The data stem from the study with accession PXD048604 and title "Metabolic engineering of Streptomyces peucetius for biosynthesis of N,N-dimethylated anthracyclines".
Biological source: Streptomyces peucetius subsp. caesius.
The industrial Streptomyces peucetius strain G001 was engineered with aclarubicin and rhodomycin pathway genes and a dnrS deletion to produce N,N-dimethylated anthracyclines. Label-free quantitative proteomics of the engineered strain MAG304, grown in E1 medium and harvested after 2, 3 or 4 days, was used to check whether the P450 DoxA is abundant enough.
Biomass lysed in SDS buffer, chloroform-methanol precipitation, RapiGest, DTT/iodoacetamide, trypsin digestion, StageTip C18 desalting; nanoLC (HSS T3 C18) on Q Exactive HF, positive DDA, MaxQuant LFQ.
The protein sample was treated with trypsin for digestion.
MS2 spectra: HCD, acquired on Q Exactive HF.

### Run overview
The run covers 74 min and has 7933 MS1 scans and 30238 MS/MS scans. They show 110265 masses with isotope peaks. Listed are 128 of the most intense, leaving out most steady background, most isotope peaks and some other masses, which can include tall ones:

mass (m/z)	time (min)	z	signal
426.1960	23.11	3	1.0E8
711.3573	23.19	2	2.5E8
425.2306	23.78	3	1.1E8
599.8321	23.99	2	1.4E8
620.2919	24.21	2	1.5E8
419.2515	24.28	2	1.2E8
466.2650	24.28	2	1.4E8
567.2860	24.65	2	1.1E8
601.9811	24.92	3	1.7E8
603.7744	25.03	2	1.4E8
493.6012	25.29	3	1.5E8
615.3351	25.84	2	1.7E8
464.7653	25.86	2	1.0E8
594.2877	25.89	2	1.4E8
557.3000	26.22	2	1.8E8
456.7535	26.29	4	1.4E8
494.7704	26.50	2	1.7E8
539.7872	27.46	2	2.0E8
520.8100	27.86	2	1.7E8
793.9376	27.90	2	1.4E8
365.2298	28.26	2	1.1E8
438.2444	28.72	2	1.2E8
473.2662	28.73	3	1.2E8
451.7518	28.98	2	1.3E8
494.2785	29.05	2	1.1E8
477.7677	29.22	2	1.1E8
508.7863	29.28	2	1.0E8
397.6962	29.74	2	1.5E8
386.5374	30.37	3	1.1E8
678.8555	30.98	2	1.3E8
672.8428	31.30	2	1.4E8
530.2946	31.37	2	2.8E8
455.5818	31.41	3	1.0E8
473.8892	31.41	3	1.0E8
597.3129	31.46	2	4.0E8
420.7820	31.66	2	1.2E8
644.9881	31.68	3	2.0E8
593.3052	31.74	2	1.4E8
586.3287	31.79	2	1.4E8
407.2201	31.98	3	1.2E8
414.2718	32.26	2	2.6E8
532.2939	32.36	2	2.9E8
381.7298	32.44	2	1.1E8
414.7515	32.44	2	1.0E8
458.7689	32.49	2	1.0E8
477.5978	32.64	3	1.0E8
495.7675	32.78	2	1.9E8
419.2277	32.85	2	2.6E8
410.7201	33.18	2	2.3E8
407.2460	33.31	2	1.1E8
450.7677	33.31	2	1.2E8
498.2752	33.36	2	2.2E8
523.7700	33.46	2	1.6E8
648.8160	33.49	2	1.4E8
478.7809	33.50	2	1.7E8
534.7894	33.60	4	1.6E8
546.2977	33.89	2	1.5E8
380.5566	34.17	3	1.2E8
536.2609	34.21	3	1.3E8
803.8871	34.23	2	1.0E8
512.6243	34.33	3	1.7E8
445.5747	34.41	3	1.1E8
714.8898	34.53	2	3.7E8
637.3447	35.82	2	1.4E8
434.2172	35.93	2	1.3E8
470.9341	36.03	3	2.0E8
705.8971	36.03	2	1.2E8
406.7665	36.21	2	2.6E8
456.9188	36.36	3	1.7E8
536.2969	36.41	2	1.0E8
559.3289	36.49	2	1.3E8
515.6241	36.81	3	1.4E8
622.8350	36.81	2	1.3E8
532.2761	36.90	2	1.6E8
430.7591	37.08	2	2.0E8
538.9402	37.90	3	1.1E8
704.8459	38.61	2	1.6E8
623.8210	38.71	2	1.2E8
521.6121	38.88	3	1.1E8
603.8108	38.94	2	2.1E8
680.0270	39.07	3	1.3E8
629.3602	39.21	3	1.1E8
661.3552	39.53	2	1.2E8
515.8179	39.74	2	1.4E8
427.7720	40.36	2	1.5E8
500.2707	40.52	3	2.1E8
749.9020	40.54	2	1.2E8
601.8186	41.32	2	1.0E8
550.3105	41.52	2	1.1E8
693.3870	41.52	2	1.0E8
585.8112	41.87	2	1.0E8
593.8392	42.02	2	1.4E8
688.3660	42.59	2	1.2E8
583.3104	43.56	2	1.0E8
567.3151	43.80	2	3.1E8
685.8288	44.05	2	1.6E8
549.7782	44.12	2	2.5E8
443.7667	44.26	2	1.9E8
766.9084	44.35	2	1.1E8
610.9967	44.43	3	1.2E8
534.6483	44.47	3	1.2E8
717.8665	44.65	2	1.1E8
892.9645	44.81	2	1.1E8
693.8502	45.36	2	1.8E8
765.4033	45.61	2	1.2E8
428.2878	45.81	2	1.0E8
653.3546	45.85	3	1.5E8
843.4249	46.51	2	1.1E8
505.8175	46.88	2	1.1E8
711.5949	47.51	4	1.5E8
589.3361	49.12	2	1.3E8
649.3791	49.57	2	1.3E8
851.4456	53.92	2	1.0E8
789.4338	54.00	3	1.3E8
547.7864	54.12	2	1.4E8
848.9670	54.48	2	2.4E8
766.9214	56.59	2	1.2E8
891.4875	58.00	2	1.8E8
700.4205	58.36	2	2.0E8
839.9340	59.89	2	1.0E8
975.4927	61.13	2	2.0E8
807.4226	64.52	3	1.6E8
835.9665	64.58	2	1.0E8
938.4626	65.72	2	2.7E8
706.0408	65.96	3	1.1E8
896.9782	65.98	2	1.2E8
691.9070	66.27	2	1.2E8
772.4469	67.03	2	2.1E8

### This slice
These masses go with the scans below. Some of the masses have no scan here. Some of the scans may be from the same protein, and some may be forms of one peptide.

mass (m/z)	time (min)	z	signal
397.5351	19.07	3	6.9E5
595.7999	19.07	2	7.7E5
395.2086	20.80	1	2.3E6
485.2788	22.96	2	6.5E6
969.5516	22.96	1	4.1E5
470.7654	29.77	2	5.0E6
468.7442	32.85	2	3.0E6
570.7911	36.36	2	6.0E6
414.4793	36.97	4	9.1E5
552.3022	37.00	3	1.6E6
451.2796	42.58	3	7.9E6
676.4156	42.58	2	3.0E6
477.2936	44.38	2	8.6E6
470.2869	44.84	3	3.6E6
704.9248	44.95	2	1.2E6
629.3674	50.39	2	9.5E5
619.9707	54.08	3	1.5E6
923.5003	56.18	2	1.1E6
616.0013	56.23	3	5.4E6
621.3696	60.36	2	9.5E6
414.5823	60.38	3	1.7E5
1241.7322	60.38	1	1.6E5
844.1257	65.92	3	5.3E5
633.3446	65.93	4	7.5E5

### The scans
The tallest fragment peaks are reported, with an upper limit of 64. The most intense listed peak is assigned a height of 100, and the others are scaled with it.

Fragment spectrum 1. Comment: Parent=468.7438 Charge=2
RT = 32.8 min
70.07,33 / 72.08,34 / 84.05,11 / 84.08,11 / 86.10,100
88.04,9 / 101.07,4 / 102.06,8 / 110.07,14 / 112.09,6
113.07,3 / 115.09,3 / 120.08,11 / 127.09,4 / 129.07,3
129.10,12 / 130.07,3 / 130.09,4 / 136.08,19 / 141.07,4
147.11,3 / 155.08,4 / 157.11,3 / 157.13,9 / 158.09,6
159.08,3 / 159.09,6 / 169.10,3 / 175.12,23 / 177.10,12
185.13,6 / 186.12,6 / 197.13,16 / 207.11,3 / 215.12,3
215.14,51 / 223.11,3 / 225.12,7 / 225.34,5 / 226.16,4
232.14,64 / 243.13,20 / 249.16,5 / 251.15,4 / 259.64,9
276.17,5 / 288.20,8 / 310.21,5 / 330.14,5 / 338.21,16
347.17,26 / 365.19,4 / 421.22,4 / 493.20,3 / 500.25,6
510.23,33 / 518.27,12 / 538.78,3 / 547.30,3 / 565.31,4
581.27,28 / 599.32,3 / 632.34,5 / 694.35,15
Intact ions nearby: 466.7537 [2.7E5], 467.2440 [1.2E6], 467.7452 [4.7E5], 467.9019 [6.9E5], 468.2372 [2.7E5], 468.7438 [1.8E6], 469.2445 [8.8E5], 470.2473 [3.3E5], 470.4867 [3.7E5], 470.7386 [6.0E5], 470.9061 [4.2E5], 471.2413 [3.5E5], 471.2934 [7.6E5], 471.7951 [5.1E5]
Interpreted peaks: {"y1 +R": 175.12, "y2 +G": 232.14, "y3 +N(deam)": 347.17, "y4 +Y": 510.23, "y5 +A": 581.27, "y6 +L": 694.35, "b2 +EL": 243.13, "y1-18": 157.11, "y1-17": 158.09, "y2-17": 215.12, "y3-17": 330.14, "y4-17": 493.20, "b2-18": 225.12, "b3-18": 338.21, "a1": 102.06, "a2": 215.14, "internal LA-28": 157.13, "internal LA": 185.13, "imm. E-18": 84.05, "imm. L/I": 86.10, "imm. R-17": 112.09, "imm. Y": 136.08}
Ranked matches:
1. ELLAYN(deam)GR (0.99)

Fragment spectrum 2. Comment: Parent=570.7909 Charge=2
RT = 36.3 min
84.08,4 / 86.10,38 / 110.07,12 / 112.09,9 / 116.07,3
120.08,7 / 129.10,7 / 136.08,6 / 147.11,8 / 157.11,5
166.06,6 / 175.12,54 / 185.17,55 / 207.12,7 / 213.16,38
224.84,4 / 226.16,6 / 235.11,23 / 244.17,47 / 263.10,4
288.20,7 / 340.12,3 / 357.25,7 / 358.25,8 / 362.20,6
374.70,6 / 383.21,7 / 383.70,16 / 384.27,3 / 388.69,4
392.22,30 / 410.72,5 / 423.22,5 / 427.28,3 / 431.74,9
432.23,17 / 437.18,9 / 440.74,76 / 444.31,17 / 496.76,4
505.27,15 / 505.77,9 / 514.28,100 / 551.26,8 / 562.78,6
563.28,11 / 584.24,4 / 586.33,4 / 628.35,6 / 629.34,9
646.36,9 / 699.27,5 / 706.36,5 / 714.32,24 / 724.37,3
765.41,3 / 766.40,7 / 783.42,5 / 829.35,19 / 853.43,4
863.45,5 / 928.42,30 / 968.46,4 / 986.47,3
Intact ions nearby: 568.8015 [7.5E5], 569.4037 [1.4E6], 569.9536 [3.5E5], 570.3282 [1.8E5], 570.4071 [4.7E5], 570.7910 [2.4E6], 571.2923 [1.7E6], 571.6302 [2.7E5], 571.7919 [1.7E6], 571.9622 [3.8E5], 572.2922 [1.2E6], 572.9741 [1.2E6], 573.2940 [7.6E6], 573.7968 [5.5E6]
Interpreted peaks: {"y1 +R": 175.12, "y5": 551.26, "y6 +Y": 714.32, "y7 +D": 829.35, "y8 +V": 928.42, "b2 +LV": 213.16, "y1-18": 157.11, "a2": 185.17, "imm. L/I": 86.10, "imm. R-17": 112.09, "imm. Y": 136.08}
Ranked matches:
1. LVVDYSTGMR (0.99)

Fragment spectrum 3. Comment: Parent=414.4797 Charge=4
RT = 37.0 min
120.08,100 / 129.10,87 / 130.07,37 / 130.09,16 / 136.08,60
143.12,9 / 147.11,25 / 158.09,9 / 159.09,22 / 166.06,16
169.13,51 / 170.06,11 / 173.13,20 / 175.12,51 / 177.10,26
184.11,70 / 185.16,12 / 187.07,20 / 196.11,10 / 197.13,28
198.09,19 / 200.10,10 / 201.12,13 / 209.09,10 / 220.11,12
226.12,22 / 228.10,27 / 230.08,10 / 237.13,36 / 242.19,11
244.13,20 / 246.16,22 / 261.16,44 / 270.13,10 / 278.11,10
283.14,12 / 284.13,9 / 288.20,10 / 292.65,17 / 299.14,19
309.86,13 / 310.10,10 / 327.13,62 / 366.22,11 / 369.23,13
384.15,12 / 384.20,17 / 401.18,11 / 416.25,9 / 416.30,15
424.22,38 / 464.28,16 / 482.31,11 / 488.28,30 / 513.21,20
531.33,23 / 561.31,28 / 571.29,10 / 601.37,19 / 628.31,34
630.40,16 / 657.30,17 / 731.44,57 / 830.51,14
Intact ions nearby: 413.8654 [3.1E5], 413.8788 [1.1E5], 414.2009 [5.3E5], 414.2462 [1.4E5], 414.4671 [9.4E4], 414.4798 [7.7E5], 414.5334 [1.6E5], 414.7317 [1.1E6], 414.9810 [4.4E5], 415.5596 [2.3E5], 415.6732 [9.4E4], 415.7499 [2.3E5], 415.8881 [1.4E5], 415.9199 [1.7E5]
Interpreted peaks: {"y1 +R": 175.12, "y2 +L": 288.20, "y3 +K": 416.30, "y4 +D": 531.33, "y5 +V": 630.40, "y6 +T": 731.44, "y6^2+": 366.22, "y7 +V": 830.51, "y8^2+ +P": 464.28, "y8^3+": 309.86, "b2 +VH": 237.13, "b3 +F": 384.20, "b6 +SAD": 657.30, "y1-17": 158.09, "imm. F": 120.08}
Ranked matches:
1. VHFSADAPVTVDKLR (0.99)

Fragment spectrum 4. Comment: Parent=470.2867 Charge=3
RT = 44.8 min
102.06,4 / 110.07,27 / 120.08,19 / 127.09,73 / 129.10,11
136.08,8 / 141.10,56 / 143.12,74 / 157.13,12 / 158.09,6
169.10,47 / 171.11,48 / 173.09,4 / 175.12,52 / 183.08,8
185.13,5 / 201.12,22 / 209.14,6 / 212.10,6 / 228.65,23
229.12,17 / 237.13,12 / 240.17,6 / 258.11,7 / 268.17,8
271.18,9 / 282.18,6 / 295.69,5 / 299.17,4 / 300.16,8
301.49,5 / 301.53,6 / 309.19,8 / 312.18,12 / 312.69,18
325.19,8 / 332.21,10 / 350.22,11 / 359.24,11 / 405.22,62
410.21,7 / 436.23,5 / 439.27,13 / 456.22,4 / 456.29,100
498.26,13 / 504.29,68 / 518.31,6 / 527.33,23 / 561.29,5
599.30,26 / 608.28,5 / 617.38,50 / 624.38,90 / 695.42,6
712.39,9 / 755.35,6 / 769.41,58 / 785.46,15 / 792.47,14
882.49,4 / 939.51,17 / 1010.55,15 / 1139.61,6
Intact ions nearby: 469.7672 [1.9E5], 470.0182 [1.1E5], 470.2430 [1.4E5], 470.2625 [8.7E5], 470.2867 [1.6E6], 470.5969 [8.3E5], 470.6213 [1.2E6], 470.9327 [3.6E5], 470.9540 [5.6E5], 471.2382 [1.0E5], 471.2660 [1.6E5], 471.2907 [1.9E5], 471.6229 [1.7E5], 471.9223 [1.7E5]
Interpreted peaks: {"y1 +R": 175.12, "y3 +AL": 359.24, "y4 +P": 456.29, "y4^2+": 228.65, "y5 +A": 527.33, "y6 +P": 624.38, "y6^2+": 312.69, "y7 +A": 695.42, "y8 +P": 792.47, "b2 +(cam)-PL": 268.17, "b3 +H": 405.22, "b4 +V": 504.29, "b5 +L": 617.38, "b5^2+": 309.19, "b7 +PA": 785.46, "y1-17": 158.09, "y2-17": 271.18, "y4-17": 439.27, "a1": 127.09, "a2": 240.17, "internal PA-28": 141.10, "internal AL-28": 157.13, "internal PA": 169.10, "internal AL": 185.13, "internal HV-28": 209.14, "internal HV": 237.13, "internal LPA": 282.18, "internal LHV": 350.22, "imm. H": 110.07}
Ranked matches:
1. (cam)-PLHVLPAPAPALR (0.70)

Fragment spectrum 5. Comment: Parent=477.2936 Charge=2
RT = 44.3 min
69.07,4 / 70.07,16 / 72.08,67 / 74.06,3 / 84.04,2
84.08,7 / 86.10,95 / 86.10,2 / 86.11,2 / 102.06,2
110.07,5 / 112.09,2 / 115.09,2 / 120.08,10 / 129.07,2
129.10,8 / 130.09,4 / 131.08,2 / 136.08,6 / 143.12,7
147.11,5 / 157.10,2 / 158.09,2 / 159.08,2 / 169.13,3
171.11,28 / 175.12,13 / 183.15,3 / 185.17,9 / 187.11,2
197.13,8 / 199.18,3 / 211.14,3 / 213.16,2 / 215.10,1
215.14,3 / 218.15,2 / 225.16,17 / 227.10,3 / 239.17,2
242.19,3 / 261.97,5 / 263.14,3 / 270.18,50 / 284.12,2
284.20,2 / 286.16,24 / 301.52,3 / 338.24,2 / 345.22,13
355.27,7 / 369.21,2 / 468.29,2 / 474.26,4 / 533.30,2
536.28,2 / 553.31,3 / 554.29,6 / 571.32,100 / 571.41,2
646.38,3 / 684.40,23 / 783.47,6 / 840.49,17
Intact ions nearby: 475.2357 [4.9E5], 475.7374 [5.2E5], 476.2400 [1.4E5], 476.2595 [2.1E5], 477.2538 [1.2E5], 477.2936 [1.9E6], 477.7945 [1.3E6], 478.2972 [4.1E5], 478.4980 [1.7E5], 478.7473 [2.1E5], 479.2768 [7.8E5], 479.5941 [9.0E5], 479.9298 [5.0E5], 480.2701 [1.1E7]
Interpreted peaks: {"y1 +R": 175.12, "y3 +GL": 345.22, "y4 +E": 474.26, "y5 +P": 571.32, "y5^2+": 286.16, "y6 +L": 684.40, "y7 +V": 783.47, "y8 +G": 840.49, "b2 +IG": 171.11, "b3 +V": 270.18, "y1-17": 158.09, "y5-18": 553.31, "y5-17": 554.29, "a2": 143.12, "a3": 242.19, "precursor-18^2+": 468.29, "internal GV-28": 129.10, "internal GV": 157.10, "internal LP-28": 183.15, "internal VL-28": 185.17, "internal LP": 211.14, "internal VL": 213.16, "internal PE": 227.10, "internal PEG": 284.12, "imm. P": 70.07, "imm. V": 72.08, "imm. E-18": 84.04, "imm. L/I": 86.10, "imm. E": 102.06, "imm. R-17": 112.09}
Ranked matches:
1. IGVLPEGLR (0.99)

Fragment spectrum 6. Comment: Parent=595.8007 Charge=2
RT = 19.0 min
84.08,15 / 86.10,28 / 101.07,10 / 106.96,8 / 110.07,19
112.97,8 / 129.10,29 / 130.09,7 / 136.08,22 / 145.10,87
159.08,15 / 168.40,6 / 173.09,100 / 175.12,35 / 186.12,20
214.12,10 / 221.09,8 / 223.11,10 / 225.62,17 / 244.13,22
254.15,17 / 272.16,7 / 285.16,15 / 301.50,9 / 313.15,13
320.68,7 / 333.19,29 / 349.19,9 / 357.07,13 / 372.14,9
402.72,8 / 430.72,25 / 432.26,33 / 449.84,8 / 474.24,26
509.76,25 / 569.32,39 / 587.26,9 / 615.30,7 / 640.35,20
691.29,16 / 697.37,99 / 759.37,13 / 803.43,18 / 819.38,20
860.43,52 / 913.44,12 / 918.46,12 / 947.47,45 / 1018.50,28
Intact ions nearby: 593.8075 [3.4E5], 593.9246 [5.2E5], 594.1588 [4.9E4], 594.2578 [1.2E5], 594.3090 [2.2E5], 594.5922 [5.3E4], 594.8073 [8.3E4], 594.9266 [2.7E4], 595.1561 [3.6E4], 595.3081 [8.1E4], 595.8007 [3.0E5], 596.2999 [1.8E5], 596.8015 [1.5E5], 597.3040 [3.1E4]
Interpreted peaks: {"y1 +R": 175.12, "y3 +AS": 333.19, "y4 +V": 432.26, "y5 +H": 569.32, "y6 +A": 640.35, "y6^2+": 320.68, "y7 +G": 697.37, "y7^2+": 349.19, "y8 +Y": 860.43, "y8^2+": 430.72, "y9 +S": 947.47, "y9^2+": 474.24, "y10 +A": 1018.50, "y10^2+": 509.76, "b2 +TA": 173.09, "b3 +A": 244.13, "b4-18": 313.15, "a2": 145.10, "internal AS": 159.08, "imm. H": 110.07, "imm. Y": 136.08}
Ranked matches:
1. TAASYGAHVASR (0.99)

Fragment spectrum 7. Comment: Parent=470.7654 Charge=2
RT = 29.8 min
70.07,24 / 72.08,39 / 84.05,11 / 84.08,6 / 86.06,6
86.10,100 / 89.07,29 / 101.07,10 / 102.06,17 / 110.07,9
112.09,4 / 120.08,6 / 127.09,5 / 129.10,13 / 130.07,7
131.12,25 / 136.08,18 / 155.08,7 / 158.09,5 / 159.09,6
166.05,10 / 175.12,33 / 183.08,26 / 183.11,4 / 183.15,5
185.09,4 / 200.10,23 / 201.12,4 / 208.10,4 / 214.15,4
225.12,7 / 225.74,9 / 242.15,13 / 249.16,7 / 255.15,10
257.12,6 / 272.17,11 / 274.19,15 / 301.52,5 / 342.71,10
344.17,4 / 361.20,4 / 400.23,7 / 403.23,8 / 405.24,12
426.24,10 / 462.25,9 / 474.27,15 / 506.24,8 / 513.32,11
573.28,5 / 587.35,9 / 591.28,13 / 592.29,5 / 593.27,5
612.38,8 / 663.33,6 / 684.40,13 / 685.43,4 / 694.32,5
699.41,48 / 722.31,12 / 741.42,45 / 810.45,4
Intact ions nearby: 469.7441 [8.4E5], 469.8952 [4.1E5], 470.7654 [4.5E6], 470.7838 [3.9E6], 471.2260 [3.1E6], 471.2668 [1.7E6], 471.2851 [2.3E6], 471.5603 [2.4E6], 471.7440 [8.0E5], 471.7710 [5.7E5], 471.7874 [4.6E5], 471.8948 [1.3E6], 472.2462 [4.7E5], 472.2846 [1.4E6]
Interpreted peaks: {"y1 +R": 175.12, "y2 +V": 274.19, "y3 +E": 403.23, "y4 +A": 474.27, "y5 +L": 587.35, "y6 +P": 684.40, "y6^2+": 342.71, "y7 +G": 741.42, "b2 +AQ": 200.10, "b3 +G": 257.12, "y1-17": 158.09, "y8-18^2+": 426.24, "b2-17": 183.08, "precursor-17^2+": 462.25, "internal GP-28": 127.09, "internal GP": 155.08, "imm. P": 70.07, "imm. V": 72.08, "imm. E-18": 84.05, "imm. L/I": 86.10, "imm. Q": 101.07, "imm. E": 102.06, "imm. R-17": 112.09}
Ranked matches:
1. AQGPLAEVR (0.99)
Apparently also in the isolation window: IQSVLQPR, charge 2, m/z 470.78; its peaks: b2 242.15, y2 272.17, y3 400.23, y4 513.32, y5 612.38, y6 699.41

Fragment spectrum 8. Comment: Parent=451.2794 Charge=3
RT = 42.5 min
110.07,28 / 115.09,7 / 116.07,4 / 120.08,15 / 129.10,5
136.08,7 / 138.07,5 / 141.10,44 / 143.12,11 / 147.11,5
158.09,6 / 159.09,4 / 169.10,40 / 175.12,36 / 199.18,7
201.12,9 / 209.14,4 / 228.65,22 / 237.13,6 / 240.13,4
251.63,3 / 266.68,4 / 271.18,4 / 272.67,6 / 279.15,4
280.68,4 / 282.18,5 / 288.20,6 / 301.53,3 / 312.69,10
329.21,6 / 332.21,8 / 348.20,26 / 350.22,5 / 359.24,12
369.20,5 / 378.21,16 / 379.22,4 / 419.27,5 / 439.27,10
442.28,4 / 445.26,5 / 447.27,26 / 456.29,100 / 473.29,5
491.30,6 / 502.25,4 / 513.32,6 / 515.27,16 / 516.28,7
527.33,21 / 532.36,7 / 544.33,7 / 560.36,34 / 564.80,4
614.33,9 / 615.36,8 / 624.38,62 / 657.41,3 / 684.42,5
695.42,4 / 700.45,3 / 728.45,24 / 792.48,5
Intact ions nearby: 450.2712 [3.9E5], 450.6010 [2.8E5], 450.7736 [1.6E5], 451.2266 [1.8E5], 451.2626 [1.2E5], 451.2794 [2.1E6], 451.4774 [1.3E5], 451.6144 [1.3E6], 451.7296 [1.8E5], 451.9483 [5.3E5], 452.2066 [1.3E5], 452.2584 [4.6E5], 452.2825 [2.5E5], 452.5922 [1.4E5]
Interpreted peaks: {"y1 +R": 175.12, "y2 +L": 288.20, "y3 +A": 359.24, "y4 +P": 456.29, "y4^2+": 228.65, "y5 +A": 527.33, "y6 +P": 624.38, "y6^2+": 312.69, "y7 +A": 695.42, "y8 +P": 792.48, "b3 +PLH": 348.20, "b4 +V": 447.27, "b5 +L": 560.36, "b5^2+": 280.68, "b6 +P": 657.41, "b6^2+": 329.21, "b7 +A": 728.45, "y1-17": 158.09, "y2-17": 271.18, "y4-17": 439.27, "a4": 419.27, "a5": 532.36, "a7": 700.45, "internal PA-28": 141.10, "internal PA": 169.10, "internal HV-28": 209.14, "internal HV": 237.13, "internal APA": 240.13, "internal LPA": 282.18, "internal LHV": 350.22, "imm. H": 110.07}
Ranked matches:
1. PLHVLPAPAPALR (0.99)

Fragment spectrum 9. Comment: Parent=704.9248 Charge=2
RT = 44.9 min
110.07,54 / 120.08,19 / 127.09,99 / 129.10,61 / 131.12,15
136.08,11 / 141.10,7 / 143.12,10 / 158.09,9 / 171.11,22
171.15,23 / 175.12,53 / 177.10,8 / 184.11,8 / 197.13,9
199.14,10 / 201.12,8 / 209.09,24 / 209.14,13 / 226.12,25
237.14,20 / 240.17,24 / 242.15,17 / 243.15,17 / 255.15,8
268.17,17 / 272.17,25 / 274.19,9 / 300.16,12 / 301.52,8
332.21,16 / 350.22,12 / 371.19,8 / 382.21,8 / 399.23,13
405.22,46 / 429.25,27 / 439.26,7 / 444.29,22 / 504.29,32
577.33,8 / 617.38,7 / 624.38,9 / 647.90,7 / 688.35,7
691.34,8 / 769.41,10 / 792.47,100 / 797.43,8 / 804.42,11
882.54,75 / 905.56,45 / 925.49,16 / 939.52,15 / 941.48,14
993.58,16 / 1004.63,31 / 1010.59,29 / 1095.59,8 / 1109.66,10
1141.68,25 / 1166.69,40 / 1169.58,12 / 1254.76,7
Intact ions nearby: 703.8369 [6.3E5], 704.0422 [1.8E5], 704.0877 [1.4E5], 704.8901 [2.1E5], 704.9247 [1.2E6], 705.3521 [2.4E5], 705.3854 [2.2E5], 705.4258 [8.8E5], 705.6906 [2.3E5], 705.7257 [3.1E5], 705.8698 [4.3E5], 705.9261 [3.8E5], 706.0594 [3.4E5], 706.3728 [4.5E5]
Compared with scan 8, the neutral mass is about 57.02 Da heavier. The peaks in common include scan 8's y1, y6 and y8. Shifted by that mass: scan 8's b3 to 405.22, b4 to 504.29, b5 to 617.38.
Interpreted peaks: {"y1 +R": 175.12, "y6": 624.38, "y8 +PA": 792.47, "y9 +L": 905.56, "y10 +V": 1004.63, "y11 +H": 1141.68, "y12 +L": 1254.76, "b2 +(cam)-PL": 268.17, "b3 +H": 405.22, "b4 +V": 504.29, "b5 +L": 617.38, "y1-17": 158.09, "y4-17": 439.26, "a1": 127.09, "a2": 240.17, "internal HV-28": 209.14, "internal HV": 237.14, "internal LHV": 350.22, "imm. H": 110.07}
Ranked matches:
1. (cam)-PLHVLPAPAPALR (0.80)
Apparently also in the isolation window: NKGVQPLLDAVVR, charge 2, m/z 704.92; its peaks: b2 243.15, y2 274.19, b4 399.23, y4 444.29, y8 882.54, y10 1109.66, y11 1166.69

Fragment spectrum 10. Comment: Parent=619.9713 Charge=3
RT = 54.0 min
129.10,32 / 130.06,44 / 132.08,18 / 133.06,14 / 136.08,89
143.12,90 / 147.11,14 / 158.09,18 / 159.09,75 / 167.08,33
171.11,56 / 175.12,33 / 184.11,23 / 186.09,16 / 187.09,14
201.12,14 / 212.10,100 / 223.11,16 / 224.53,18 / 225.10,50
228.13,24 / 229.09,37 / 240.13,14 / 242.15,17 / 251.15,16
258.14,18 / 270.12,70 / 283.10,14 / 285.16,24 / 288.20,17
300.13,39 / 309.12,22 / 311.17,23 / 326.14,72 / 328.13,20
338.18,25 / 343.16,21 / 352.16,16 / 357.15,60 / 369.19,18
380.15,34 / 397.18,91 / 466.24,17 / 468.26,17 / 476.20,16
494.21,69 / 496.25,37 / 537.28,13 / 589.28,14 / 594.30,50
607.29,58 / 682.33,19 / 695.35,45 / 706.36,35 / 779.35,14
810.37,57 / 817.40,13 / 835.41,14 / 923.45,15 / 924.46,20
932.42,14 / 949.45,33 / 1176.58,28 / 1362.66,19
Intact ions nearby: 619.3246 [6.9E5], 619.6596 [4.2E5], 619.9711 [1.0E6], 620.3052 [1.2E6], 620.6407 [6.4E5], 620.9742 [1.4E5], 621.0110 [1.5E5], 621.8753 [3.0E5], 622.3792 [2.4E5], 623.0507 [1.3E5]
Interpreted peaks: {"y1 +N": 133.06, "y2 +H": 270.12, "y3 +S": 357.15, "y4 +H": 494.21, "y5 +L": 607.29, "y6 +V": 706.36, "y7 +E": 835.41, "y8 +N": 949.45, "y11 +GGL": 1176.58, "y12 +W": 1362.66, "b2 +PN": 212.10, "b3 +N": 326.14, "b4 +A": 397.18, "b5 +V": 496.25, "b6 +W": 682.33, "y4-18": 476.20, "y5-18": 589.28, "y7-18": 817.40, "y8-17": 932.42, "b3-17": 309.12, "b4-17": 380.15, "b8-17": 779.35, "a2": 184.11, "a4": 369.19, "a5": 468.26, "internal AV-28": 143.12, "internal NA-28": 158.09, "internal AV": 171.11, "internal NA": 186.09, "internal HS": 225.10, "internal LN": 228.13, "internal NN": 229.09, "internal LH": 251.15, "internal NAV": 285.16, "internal NNA": 300.13, "internal LHS": 338.18, "internal NEV": 343.16, "imm. W": 159.09}
Ranked matches:
1. PNNAVWGGLNEVLHSHN (0.99)

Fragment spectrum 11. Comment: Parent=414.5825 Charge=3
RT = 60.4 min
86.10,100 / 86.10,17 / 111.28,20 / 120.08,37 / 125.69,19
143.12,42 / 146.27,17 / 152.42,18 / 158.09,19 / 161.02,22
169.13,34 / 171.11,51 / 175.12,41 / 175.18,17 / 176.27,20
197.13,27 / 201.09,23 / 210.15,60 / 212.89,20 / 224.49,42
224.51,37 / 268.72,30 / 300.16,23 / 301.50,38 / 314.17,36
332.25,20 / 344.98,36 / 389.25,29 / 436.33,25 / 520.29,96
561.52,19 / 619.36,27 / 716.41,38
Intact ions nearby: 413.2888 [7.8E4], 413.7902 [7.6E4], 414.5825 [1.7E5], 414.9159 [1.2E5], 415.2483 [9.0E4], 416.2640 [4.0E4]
Interpreted peaks: {"y1 +R": 175.12, "y3 +TL": 389.25, "y4 +M": 520.29, "y5 +V": 619.36, "y6 +P": 716.41, "b2 +VA": 171.11, "b3 +E": 300.16, "y1-17": 158.09, "a2": 143.12, "internal PV-28": 169.13, "internal PV": 197.13, "internal AE": 201.09, "internal AEL": 314.17, "imm. L/I": 86.10}
Ranked matches:
1. VAELLPVMTLR (0.99)

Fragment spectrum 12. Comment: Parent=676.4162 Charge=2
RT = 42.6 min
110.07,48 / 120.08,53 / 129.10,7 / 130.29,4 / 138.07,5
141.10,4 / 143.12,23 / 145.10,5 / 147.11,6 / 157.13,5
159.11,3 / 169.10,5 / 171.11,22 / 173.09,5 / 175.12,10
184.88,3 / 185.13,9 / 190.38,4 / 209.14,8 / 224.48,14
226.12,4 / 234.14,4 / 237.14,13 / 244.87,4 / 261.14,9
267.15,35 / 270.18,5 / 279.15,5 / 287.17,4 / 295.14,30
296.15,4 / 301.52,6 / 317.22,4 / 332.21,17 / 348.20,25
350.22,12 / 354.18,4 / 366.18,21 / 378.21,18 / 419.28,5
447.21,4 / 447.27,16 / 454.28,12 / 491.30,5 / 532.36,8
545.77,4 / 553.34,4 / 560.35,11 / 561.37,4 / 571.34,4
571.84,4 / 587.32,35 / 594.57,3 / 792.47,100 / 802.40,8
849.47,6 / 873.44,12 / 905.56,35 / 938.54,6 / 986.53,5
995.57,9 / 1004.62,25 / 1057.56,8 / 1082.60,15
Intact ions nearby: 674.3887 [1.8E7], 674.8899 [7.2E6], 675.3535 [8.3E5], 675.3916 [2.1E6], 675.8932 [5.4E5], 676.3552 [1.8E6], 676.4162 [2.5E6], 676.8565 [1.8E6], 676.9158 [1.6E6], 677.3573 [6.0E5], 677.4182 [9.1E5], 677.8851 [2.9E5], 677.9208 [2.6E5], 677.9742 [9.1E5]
Same neutral mass as scan 8, in a different charge state and at about the same time. Recurring here: that scan's b3, b4, b5, y1 and y8.
Interpreted peaks: {"y1 +R": 175.12, "y8": 792.47, "y9 +L": 905.56, "y10 +V": 1004.62, "y11^2+ +H": 571.34, "b3 +PLH": 348.20, "b4 +V": 447.27, "b5 +L": 560.35, "a4": 419.28, "a5": 532.36, "internal LHV": 350.22, "imm. H": 110.07, "y11^2+ isotope": 571.84}
Ranked matches:
1. PLHVLPAPAPALR (0.90)
Apparently also in the isolation window: FFALATNPGAQSK, charge 2, m/z 676.36; its peaks: y1 147.11, y2 234.14, b2 295.14, b3 366.18, y6 587.32, y8 802.40, y9 873.44, y10 986.53, y11 1057.56

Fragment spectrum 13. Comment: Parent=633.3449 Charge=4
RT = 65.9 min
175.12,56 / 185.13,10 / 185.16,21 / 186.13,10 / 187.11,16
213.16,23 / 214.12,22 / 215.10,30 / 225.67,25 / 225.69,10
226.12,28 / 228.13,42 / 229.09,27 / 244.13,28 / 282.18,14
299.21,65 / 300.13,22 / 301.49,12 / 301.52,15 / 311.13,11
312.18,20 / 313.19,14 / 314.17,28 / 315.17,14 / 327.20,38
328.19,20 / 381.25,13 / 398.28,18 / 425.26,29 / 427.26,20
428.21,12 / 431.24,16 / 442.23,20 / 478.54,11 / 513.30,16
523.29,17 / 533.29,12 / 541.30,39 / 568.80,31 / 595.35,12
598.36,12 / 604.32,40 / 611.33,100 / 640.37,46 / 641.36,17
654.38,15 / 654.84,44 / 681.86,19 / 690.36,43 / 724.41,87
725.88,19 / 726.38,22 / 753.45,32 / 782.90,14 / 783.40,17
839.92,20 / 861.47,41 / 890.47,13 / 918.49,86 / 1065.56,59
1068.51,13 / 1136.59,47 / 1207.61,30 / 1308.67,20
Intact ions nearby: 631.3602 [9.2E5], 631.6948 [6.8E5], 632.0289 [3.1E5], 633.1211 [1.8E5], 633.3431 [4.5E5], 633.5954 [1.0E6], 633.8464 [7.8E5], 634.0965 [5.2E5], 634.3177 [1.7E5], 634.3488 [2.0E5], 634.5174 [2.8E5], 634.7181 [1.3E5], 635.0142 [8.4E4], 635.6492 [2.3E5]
Interpreted peaks: {"y1 +R": 175.12, "y2 +H": 312.18, "y3 +L": 425.26, "y5 +GE": 611.33, "y6 +L": 724.41, "y7 +H": 861.47, "y7^2+": 431.24, "y8 +G": 918.49, "y9 +F": 1065.56, "y9^2+": 533.29, "y10 +A": 1136.59, "y10^2+": 568.80, "y11^2+ +A": 604.32, "y12 +T": 1308.67, "y12^2+": 654.84, "y13^2+ +A": 690.36, "y14^2+ +A": 725.88, "y15^2+ +N": 782.90, "y16^2+ +N": 839.92, "b3 +LGG": 228.13, "b4 +V": 327.20, "b6 +VD": 541.30, "b7 +V": 640.37, "b8 +L": 753.45, "y13-17^2+": 681.86, "b6-18": 523.29, "a4": 299.21, "a6": 513.30, "internal VL-28": 185.16, "internal VN-28": 186.13, "internal VD-28": 187.11, "internal VL": 213.16, "internal VN": 214.12, "internal VD": 215.10, "internal AAT-18": 226.12, "internal NN": 229.09, "internal AAT": 244.13, "internal NNA": 300.13, "internal GGVV": 313.19, "internal VVD": 314.17, "internal AATA": 315.17, "y14^2+ isotope": 726.38, "y15^2+ isotope": 783.40}
Ranked matches:
1. LGGVVDVLVNNAATAAFGHLGELHR (0.99)

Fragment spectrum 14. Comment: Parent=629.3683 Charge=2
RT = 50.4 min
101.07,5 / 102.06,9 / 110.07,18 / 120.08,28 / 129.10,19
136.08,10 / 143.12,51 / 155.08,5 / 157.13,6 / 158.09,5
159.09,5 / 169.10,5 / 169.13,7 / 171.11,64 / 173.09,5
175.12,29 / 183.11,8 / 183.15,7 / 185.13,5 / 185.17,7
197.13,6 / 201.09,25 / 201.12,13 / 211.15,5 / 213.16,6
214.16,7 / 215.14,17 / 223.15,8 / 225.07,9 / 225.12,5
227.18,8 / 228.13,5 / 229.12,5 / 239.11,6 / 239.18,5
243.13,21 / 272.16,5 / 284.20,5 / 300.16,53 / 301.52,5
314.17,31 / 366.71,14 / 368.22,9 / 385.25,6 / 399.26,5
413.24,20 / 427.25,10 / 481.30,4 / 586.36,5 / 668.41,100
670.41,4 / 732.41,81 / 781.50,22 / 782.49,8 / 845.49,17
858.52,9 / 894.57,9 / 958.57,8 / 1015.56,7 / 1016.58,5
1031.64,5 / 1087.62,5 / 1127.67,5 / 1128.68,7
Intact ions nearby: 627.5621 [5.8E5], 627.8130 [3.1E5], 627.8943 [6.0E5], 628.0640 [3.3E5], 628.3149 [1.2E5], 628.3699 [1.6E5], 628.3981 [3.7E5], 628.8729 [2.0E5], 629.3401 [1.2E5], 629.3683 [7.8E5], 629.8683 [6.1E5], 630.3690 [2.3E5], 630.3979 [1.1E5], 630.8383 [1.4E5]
Compared with scan 11, this peptide measures about 16.00 Da heavier. Shared peaks include scan 11's b2, b3 and y1. Moved by the same mass: that scan's y6 to 732.41.
Interpreted peaks: {"y1 +R": 175.12, "y6": 732.41, "y6^2+": 366.71, "y7 +L": 845.49, "y8 +L": 958.57, "y9 +E": 1087.62, "b2 +VA": 171.11, "b3 +E": 300.16, "b4 +L": 413.24, "y1-17": 158.09, "y6-64": 668.41, "y7-64": 781.50, "a2": 143.12, "a3": 272.16, "a4": 385.25, "internal AEL": 314.17, "internal AELL": 427.25, "imm. E": 102.06}
Ranked matches:
1. VAELLPVM(ox)TLR (0.99)

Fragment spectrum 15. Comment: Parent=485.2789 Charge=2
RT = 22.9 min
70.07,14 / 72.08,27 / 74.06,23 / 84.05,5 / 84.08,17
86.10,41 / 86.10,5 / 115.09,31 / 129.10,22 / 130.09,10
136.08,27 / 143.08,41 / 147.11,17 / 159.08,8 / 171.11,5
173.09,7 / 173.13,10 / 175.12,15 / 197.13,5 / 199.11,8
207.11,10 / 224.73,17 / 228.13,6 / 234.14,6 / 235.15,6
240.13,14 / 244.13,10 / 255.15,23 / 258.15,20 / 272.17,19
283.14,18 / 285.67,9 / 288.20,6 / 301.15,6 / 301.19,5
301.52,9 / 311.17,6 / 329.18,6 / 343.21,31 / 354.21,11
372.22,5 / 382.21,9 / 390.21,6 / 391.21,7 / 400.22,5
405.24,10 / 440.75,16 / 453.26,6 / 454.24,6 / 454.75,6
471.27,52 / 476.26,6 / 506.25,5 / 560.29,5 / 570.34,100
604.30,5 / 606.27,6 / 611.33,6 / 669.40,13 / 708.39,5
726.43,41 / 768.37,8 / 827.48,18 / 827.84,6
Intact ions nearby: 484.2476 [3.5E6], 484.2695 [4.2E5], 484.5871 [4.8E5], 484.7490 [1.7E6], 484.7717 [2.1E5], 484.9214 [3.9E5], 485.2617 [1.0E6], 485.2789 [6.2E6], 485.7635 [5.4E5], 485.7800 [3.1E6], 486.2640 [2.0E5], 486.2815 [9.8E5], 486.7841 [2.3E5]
Interpreted peaks: {"y1 +R": 175.12, "y2 +P": 272.17, "y3 +A": 343.21, "y4 +Q": 471.27, "y5 +V": 570.34, "y5^2+": 285.67, "y6 +V": 669.40, "y7 +G": 726.43, "y8 +T": 827.48, "b2 +AA": 143.08, "b3 +T": 244.13, "b4 +G": 301.15, "b5 +V": 400.22, "y2-17": 255.15, "y4-18": 453.26, "y4-17": 454.24, "y8-18^2+": 405.24, "y9-18^2+": 440.75, "b4-18": 283.14, "b5-18": 382.21, "a2": 115.09, "a5": 372.22, "internal TG": 159.08, "internal AT": 173.09, "internal VQ": 228.13, "internal TGV-18": 240.13, "internal TGV": 258.15, "internal ATGV": 329.18, "imm. P": 70.07, "imm. V": 72.08, "imm. T": 74.06, "imm. Q-17": 84.05}
Ranked matches:
1. AATGVVQAPR (0.99)

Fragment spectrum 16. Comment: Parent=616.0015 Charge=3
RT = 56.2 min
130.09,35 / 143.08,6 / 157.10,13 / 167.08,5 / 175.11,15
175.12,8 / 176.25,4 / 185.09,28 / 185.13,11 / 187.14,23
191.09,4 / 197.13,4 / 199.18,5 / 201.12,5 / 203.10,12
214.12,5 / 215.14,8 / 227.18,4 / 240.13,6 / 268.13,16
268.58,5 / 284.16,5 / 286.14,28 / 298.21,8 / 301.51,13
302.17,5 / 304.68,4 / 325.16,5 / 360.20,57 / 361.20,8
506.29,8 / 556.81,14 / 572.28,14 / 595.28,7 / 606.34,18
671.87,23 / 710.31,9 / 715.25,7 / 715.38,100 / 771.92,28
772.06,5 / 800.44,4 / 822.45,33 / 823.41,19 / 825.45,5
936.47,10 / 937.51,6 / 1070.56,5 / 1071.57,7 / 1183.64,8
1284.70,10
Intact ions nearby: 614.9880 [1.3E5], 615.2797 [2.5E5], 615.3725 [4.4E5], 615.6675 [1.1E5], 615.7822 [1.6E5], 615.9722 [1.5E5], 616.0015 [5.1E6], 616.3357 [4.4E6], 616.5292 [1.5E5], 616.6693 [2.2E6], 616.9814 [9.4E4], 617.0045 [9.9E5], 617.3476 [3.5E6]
Interpreted peaks: {"y1 +R": 175.12, "y3 +QG": 360.20, "y5 +PD": 572.28, "y9^2+": 506.29, "y10^2+ +T": 556.81, "y11^2+ +V": 606.34, "y12^2+ +M": 671.87, "y13^2+ +S": 715.38, "y14^2+ +L": 771.92, "y15^2+ +T": 822.45, "b2 +TT": 203.10, "b2-18": 185.09, "b3-18": 286.14, "a2": 175.11, "internal TL-28": 187.14, "internal TL-18": 197.13, "internal LL-28": 199.18, "internal LS": 201.12, "internal TL": 215.14, "internal LL": 227.18, "internal TLS": 302.17}
Ranked matches:
1. TTTLSMVTGLLRPDQGR (0.99)

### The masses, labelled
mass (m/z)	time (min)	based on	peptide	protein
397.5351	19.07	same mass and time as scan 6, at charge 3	TAASYGAHVASR	-
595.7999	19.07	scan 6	TAASYGAHVASR	-
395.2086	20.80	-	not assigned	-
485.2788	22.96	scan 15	AATGVVQAPR	-
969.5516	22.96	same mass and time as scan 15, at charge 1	AATGVVQAPR	-
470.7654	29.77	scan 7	AQGPLAEVR	ABC transporter ATP-binding protein (A0ABY6IA03)
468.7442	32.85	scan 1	ELLAYN(deam)GR	ABC transporter ATP-binding protein (A0ABY6IA03)
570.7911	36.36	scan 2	LVVDYSTGMR	ABC transporter ATP-binding protein (A0ABY6IA03)
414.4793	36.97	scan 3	VHFSADAPVTVDKLR	-
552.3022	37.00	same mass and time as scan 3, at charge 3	VHFSADAPVTVDKLR	-
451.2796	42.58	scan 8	PLHVLPAPAPALR	Secreted protein (A0ABY6I5F4)
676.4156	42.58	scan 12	PLHVLPAPAPALR	Secreted protein (A0ABY6I5F4)
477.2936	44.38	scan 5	IGVLPEGLR	ABC transporter ATP-binding protein (A0ABY6IA03)
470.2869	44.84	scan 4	(cam)-PLHVLPAPAPALR (uncertain)	Secreted protein (A0ABY6I5F4), if the peptide is right
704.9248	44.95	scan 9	(cam)-PLHVLPAPAPALR (uncertain)	Secreted protein (A0ABY6I5F4), if the peptide is right
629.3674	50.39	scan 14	VAELLPVM(ox)TLR	Secreted protein (A0ABY6I5F4)
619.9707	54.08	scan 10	PNNAVWGGLNEVLHSHN	-
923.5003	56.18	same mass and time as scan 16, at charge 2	TTTLSMVTGLLRPDQGR	ABC transporter ATP-binding protein (A0ABY6IA03)
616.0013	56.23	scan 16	TTTLSMVTGLLRPDQGR	ABC transporter ATP-binding protein (A0ABY6IA03)
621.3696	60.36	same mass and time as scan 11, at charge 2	VAELLPVMTLR	Secreted protein (A0ABY6I5F4)
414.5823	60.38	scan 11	VAELLPVMTLR	Secreted protein (A0ABY6I5F4)
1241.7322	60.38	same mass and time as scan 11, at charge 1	VAELLPVMTLR	Secreted protein (A0ABY6I5F4)
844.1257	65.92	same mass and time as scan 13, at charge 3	LGGVVDVLVNNAATAAFGHLGELHR	dnrH
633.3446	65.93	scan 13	LGGVVDVLVNNAATAAFGHLGELHR	dnrH

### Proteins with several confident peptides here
- Scans 1, 2, 5, 7 and 16: 5 peptides of ABC transporter ATP-binding protein (OGH68_15785, A0ABY6IA03). These scans cover residues 58-74, 93-101, 110-117, 146-155 and 229-237 of its 270 residues.
- Scans 8, 11, 12 and 14: 2 peptides of Secreted protein (OGH68_05540, A0ABY6I5F4). These scans cover residues 2-14 and 174-184 of its 196 residues. Scans 4 and 9 may belong here too.